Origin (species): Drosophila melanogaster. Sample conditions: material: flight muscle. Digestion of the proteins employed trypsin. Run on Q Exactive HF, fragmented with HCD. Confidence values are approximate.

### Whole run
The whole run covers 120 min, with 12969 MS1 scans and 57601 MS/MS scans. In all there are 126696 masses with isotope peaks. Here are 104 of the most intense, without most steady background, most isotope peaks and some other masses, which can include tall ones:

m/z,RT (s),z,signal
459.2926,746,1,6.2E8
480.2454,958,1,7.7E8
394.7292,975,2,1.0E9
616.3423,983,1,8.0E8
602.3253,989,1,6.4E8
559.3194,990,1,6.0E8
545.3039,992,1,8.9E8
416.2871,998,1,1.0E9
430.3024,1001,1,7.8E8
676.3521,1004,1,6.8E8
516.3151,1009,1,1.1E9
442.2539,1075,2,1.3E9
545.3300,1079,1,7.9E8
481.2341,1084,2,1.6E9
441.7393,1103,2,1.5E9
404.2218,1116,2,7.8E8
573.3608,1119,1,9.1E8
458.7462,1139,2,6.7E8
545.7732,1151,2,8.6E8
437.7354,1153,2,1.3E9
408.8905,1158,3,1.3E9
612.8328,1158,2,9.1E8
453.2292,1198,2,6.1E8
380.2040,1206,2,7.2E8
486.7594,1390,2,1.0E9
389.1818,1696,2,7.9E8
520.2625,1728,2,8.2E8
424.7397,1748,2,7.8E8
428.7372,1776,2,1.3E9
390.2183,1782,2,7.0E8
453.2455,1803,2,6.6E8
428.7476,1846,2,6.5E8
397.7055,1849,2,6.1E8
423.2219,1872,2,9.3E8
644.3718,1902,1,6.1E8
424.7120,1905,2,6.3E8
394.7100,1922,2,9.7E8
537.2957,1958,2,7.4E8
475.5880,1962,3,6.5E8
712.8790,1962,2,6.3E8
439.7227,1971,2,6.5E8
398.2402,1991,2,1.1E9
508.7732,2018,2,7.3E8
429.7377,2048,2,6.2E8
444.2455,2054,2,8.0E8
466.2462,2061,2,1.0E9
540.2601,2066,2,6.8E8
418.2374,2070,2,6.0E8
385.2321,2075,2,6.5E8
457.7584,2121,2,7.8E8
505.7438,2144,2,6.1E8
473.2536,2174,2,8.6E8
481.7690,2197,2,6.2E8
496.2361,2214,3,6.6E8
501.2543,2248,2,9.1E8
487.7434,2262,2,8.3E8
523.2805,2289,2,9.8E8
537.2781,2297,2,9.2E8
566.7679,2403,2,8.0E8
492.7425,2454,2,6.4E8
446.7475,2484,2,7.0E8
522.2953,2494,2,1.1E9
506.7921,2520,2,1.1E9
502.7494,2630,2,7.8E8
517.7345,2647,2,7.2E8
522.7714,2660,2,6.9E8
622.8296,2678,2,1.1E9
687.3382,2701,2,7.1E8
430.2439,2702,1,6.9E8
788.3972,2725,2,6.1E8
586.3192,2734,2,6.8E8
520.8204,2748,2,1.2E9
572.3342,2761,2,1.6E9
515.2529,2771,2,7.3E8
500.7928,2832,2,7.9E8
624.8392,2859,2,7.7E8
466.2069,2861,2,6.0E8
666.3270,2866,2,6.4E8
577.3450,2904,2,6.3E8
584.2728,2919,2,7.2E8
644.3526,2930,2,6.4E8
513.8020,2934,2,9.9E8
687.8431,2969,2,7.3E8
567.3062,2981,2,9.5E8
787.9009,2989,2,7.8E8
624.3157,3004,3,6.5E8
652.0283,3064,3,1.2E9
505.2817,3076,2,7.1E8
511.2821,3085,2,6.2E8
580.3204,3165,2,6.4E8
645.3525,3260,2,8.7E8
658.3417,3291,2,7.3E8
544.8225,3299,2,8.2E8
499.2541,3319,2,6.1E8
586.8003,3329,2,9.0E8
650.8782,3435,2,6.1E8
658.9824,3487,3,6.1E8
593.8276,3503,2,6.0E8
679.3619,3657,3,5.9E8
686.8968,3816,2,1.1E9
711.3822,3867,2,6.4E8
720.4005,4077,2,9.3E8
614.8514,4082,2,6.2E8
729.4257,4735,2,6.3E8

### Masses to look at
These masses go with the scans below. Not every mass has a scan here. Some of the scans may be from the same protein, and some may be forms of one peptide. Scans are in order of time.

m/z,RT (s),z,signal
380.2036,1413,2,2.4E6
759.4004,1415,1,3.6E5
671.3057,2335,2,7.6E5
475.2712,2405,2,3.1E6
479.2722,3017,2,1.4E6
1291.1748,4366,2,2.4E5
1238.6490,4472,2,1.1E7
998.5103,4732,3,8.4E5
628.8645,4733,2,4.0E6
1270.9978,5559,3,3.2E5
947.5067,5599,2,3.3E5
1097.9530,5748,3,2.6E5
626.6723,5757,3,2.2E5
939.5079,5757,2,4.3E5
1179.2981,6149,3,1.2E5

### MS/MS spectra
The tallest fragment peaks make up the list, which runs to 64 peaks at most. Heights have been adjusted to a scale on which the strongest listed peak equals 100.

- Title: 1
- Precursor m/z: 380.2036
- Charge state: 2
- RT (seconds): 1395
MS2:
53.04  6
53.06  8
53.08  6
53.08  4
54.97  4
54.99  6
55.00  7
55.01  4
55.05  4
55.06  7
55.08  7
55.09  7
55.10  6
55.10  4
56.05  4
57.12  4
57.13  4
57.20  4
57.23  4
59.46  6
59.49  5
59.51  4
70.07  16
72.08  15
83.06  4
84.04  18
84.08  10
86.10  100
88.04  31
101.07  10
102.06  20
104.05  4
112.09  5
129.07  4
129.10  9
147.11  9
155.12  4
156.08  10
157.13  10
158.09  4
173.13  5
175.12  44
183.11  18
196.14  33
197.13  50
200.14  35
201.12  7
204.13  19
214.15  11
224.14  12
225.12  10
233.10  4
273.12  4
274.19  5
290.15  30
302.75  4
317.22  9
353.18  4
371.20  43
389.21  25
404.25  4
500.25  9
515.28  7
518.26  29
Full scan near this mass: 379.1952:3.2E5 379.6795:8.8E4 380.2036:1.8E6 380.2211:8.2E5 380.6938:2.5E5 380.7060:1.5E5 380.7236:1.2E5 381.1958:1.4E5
Peptide call: IGAEVDR
Est. probability: 85%
Identified fragments:
86.10,imm(L/I)
175.12,y1
371.20,b4
88.04,imm(D)
290.15,y2
518.26,y4
389.21,y3
102.06,imm(E)
84.04,imm(E-H2O)
72.08,imm(V)
224.14,b3-H2O
214.15,a3
101.07,int(GA-CO)
500.25,y4-H2O
112.09,imm(R-NH3)
129.07,int(GA)
273.12,y2-NH3
158.09,y1-NH3
353.18,b4-H2O

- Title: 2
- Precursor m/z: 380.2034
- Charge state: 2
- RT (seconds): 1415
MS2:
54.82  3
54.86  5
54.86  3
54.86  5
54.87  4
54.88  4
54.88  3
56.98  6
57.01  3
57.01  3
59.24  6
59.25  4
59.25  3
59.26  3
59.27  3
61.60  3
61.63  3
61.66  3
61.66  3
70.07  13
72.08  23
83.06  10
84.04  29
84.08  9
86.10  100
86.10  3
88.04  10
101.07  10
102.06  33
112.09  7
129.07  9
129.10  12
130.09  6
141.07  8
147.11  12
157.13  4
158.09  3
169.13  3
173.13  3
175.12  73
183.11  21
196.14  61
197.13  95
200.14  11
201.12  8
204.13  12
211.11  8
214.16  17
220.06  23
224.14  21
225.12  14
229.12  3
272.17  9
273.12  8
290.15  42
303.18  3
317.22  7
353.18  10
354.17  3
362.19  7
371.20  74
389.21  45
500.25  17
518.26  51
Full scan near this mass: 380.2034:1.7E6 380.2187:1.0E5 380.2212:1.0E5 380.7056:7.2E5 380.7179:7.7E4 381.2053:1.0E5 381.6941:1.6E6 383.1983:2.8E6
The same precursor as scan 1 and at about the same time. Shared peaks include scan 1's y1, y2, y3 and y4.
Peptide call: IGAEVDR
Est. probability: 90%
Identified fragments:
86.10,imm(L/I)
175.12,y1
518.26,y4
389.21,y3
290.15,y2
102.06,imm(E)
84.04,imm(E-H2O)
72.08,imm(V)
224.14,b3-H2O
214.16,a3
500.25,y4-H2O
88.04,imm(D)
101.07,int(GA-CO)
353.18,b4-H2O
129.07,int(GA)
211.11,int(EV-H2O)
273.12,y2-NH3
201.12,int(EV-CO)
112.09,imm(R-NH3)
158.09,y1-NH3
229.12,int(EV)

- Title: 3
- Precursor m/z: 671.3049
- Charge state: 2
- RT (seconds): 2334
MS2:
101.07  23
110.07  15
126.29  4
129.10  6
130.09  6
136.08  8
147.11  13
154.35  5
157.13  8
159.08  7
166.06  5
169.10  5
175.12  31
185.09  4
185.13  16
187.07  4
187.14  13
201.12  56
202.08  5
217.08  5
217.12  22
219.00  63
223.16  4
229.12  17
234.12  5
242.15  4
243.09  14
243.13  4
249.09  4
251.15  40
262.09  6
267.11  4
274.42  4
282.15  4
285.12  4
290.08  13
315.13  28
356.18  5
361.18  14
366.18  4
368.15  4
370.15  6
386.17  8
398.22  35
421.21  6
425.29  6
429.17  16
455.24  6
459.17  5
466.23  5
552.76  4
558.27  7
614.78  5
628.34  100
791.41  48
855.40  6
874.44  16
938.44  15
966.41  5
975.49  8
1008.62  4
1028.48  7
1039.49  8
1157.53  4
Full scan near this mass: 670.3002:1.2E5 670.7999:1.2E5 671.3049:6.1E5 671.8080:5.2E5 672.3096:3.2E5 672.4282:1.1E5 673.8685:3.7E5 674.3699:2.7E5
Peptide call: unidentified

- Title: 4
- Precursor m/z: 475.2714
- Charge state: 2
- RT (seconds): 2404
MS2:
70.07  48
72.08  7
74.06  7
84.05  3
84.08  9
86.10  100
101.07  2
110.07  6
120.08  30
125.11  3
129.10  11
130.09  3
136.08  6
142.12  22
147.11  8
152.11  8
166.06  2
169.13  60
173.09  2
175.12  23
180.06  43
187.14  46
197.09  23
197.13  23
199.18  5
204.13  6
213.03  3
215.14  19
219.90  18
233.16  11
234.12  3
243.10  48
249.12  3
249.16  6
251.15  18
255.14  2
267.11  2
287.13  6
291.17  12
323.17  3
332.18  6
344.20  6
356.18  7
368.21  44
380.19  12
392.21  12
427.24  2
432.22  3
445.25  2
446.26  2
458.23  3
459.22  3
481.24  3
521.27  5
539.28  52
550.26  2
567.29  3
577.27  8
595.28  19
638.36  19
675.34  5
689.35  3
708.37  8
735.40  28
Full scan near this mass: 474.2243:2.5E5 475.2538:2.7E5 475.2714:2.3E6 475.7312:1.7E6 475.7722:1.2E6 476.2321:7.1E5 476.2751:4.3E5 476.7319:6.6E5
Peptide call: LTPVFTSGK
Est. probability: 99%
Identified fragments:
86.10,imm(L/I)
539.28,y5
70.07,imm(P)
187.14,a2
368.21,y7 2+
120.08,imm(F)
735.40,y7
197.13,b2-H2O
638.36,y6
215.14,b2
392.21,y4
291.17,y3
129.10,y1-H2O
84.08,imm(K-NH3)
147.11,y1
72.08,imm(V)
74.06,imm(T)
204.13,y2
344.20,int(PVF)
521.27,y5-H2O
130.09,y1-NH3
249.12,int(FT)
445.25,int(TPVF)

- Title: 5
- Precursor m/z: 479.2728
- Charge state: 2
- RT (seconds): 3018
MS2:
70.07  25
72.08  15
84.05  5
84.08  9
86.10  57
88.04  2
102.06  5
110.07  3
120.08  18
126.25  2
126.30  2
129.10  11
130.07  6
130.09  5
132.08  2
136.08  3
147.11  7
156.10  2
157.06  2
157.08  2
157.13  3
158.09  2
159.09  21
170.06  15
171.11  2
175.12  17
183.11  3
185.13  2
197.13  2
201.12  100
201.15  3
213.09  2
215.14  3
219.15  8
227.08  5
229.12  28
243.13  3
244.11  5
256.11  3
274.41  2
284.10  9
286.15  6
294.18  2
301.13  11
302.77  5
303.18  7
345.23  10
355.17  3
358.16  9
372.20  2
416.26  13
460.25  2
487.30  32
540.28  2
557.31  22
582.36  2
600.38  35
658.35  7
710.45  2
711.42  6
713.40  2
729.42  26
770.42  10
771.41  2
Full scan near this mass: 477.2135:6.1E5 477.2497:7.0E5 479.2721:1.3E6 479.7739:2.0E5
Peptide call: DLELALQR
Est. probability: 99%
Identified fragments:
201.12,a2
86.10,imm(L/I)
600.38,y5
487.30,y4
229.12,b2
729.42,y6
175.12,y1
416.26,y3
358.16,b3
303.18,y2
286.15,y2-NH3
102.06,imm(E)
84.05,imm(E-H2O)
215.14,int(LE-CO)
243.13,int(LE)
157.13,int(LA-CO)
185.13,int(LA)
88.04,a1
158.09,y1-NH3

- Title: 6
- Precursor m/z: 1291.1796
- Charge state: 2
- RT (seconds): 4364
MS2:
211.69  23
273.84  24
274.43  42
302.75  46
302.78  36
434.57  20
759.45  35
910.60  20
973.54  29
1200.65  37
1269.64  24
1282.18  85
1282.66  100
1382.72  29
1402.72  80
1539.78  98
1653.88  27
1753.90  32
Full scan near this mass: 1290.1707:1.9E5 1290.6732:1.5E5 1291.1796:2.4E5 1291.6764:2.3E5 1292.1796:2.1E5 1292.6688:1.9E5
Peptide call: no peptide assigned

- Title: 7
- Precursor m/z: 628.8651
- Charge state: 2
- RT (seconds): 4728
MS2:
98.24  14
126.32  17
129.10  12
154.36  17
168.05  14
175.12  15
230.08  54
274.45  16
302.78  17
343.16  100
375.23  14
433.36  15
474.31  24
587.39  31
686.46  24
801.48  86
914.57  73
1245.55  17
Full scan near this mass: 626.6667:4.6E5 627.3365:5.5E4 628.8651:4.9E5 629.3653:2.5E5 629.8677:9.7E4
Peptide call: NDLIDVLVSLR
Est. probability: 99%
Identified fragments:
343.16,b3
801.48,y7
914.57,y8
230.08,b2
587.39,y5
686.46,y6
474.31,y4
175.12,y1
375.23,y3

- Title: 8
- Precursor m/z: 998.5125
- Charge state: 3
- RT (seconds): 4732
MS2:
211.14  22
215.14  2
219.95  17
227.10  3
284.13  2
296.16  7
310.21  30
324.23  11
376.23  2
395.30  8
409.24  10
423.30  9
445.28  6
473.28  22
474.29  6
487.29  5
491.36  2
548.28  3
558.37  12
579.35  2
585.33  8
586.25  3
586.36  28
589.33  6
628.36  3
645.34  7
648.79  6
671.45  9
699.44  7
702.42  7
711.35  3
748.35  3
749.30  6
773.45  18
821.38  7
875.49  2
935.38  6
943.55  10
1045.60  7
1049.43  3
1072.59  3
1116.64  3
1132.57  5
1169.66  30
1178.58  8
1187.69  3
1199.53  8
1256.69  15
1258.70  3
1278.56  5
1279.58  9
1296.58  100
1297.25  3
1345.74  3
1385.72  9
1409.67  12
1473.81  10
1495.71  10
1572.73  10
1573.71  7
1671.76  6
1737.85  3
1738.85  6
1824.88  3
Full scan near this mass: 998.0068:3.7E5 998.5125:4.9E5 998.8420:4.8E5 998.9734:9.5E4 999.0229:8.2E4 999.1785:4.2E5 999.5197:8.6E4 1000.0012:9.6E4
Peptide call: YDGTDLRPFITTDIESPEGIAIDVISR
Est. probability: 90%
Identified fragments:
1169.66,y11
773.45,y7
1256.69,y12
1495.71,b13
943.55,y9
1385.72,y13
1178.58,b10
585.33,y11 2+
702.42,y6
821.38,b7
589.33,y5
1738.85,b15 isotope
1824.88,b16
1072.59,y10
1737.85,b15
748.35,b13 2+
284.13,int(PEG)

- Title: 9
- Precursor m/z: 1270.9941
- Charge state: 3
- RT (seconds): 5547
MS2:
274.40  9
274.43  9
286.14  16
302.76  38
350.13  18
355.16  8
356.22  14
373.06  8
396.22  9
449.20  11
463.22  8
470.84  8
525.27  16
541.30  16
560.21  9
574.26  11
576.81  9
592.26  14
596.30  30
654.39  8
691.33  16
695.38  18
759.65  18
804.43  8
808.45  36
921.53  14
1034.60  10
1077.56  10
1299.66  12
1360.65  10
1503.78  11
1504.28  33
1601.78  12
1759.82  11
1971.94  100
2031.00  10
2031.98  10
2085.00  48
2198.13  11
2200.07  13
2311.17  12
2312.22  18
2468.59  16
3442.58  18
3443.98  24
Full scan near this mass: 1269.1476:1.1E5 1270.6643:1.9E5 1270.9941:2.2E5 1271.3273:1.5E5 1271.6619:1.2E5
Peptide call: IEIYGEVPAVAADAVLILPDYVEEYTFERPGELK isolated at M+2
Est. probability: 60%
Identified fragments:
1971.94,y16
2085.00,y17
350.13,int(YGE)
2312.22,b22
286.14,int(GEV)
356.22,b3
2311.17,y19
2198.13,y18
1759.82,y14
449.20,int(YGEV)
804.43,b7
463.22,int(EIYG)

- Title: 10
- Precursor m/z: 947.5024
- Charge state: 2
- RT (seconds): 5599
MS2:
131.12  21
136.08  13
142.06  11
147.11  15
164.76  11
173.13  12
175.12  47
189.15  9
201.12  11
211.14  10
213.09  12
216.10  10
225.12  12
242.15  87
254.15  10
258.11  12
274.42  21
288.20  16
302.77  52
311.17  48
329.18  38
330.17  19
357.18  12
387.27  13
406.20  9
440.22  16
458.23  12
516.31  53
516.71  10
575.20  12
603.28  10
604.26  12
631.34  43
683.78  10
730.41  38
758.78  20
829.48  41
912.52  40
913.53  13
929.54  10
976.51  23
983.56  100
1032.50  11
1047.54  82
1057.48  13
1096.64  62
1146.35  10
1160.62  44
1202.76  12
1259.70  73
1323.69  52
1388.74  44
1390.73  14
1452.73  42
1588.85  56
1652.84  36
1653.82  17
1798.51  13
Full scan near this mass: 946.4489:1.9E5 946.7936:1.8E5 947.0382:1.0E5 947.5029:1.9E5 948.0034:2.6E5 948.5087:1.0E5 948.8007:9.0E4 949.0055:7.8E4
Peptide call: IQSLEYLAM(ox)VVDEVLR
Est. probability: 99%
Identified fragments:
983.56,y9-CH4SO
242.15,b2
1047.54,y9
1259.70,y11-CH4SO
1096.64,y10-CH4SO
1588.85,y14-CH4SO
516.31,y4
1323.69,y11
311.17,b3-H2O
175.12,y1
1388.74,y12-CH4SO
1160.62,y10
631.34,y5
1452.73,y12
829.48,y7
912.52,y8-CH4SO
329.18,b3
730.41,y6
1652.84,y14
976.51,y8
330.17,int(SLE)
288.20,y2
136.08,imm(Y)
387.27,y3
225.12,b2-NH3
458.23,int(QSLE)
173.13,int(SL-CO)
201.12,int(SL)
216.10,int(QS)
406.20,int(LEY)

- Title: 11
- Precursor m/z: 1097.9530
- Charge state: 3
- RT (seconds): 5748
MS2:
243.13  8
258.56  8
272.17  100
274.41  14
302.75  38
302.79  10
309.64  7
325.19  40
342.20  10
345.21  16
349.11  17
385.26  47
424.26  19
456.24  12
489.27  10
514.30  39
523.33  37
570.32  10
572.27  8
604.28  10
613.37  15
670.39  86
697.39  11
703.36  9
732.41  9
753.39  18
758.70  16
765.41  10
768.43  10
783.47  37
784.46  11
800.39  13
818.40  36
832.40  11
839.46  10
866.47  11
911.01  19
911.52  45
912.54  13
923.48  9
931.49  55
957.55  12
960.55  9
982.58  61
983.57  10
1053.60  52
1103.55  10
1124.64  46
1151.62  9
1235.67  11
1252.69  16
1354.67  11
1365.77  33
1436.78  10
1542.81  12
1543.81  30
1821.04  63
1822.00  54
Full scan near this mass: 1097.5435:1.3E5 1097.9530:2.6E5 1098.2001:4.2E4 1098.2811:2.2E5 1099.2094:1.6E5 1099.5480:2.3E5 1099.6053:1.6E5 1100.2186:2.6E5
Peptide call: no peptide assigned

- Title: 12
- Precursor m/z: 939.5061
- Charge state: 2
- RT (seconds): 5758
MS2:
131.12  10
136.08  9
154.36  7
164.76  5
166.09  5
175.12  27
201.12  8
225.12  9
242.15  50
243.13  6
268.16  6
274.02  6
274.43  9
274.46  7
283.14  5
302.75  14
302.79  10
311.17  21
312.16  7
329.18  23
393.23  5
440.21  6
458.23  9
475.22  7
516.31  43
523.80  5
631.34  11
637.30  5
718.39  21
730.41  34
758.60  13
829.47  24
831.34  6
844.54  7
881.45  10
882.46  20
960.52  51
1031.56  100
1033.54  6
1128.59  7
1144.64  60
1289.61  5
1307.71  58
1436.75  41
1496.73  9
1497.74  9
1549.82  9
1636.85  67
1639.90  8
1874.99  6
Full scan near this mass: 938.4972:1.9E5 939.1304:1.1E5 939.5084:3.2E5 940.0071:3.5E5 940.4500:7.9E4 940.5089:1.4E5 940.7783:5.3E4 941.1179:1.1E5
Compared with scan 10, the neutral mass is about 15.99 Da lighter. Shared peaks include scan 10's b2, b3, y1, y4, y5, y6 and y7. Moved by the same mass: that scan's y8 to 960.52, y9 to 1031.56, y10 to 1144.64, y11 to 1307.71, y12 to 1436.75.
Peptide call: IQSLEYLAMVVDEVLR
Est. probability: 99%
Identified fragments:
1031.56,y9
1636.85,y14
1144.64,y10
1307.71,y11
960.52,y8
242.15,b2
516.31,y4
1436.75,y12
730.41,y6
175.12,y1
829.47,y7
329.18,b3
311.17,b3-H2O
631.34,y5
1549.82,y13
136.08,imm(Y)
458.23,int(QSLE)
225.12,b2-NH3
201.12,int(SL)
312.16,b3-NH3
243.13,int(LE)

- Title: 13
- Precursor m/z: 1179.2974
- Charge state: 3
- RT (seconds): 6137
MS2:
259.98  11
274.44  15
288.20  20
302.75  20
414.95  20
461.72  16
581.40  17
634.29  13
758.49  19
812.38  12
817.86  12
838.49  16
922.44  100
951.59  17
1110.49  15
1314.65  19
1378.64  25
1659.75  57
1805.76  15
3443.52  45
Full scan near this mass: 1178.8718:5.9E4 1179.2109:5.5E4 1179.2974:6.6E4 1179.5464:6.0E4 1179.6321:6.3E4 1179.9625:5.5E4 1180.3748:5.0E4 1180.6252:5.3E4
Peptide call: GLLIAIEQLPMPVIAAVDGAALGGGLEM(ox)ALAC(cam)DIR isolated at M+1
Est. probability: 60%
Identified fragments:
1378.64,y13
288.20,y2
951.59,b9
581.40,b6
838.49,b8
634.29,y5

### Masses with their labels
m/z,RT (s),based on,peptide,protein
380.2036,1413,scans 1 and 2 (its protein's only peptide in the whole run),IGAEVDR,IP06248p (Q9VWM3) (rests on one peptide)
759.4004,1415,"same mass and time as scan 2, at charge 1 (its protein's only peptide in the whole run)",IGAEVDR,IP06248p (Q9VWM3) (rests on one peptide)
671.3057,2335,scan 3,no label,-
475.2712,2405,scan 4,LTPVFTSGK,Cyp6g1 (or a close relative)
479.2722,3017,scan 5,DLELALQR,Cyp6g1
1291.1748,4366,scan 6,no label,-
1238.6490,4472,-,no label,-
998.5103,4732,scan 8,YDGTDLRPFITTDIESPEGIAIDVISR,Ndg
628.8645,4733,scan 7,NDLIDVLVSLR,Cyp6g1
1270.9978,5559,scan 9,IEIYGEVPAVAADAVLILPDYVEEYTFERPGELK isolated at M+2 (uncertain),"Ndg, if the peptide is right"
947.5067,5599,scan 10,IQSLEYLAM(ox)VVDEVLR,Cyp6g1
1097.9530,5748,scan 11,no label,-
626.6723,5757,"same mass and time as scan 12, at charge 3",IQSLEYLAMVVDEVLR,Cyp6g1
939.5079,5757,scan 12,IQSLEYLAMVVDEVLR,Cyp6g1
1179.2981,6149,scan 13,GLLIAIEQLPMPVIAAVDGAALGGGLEM(ox)ALAC(cam)DIR isolated at M+1 (uncertain),"SD19268p (A1Z934), if the peptide is right"

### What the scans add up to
- Scans 4, 5, 7, 10 and 12: 4 peptides of Cytochrome P450 6g1 (Cyp6g1, Q9V674). These scans cover residues 137-145, 159-166, 273-283 and 358-373 of its 524 residues. 1 of the peptides could also come from a close relative.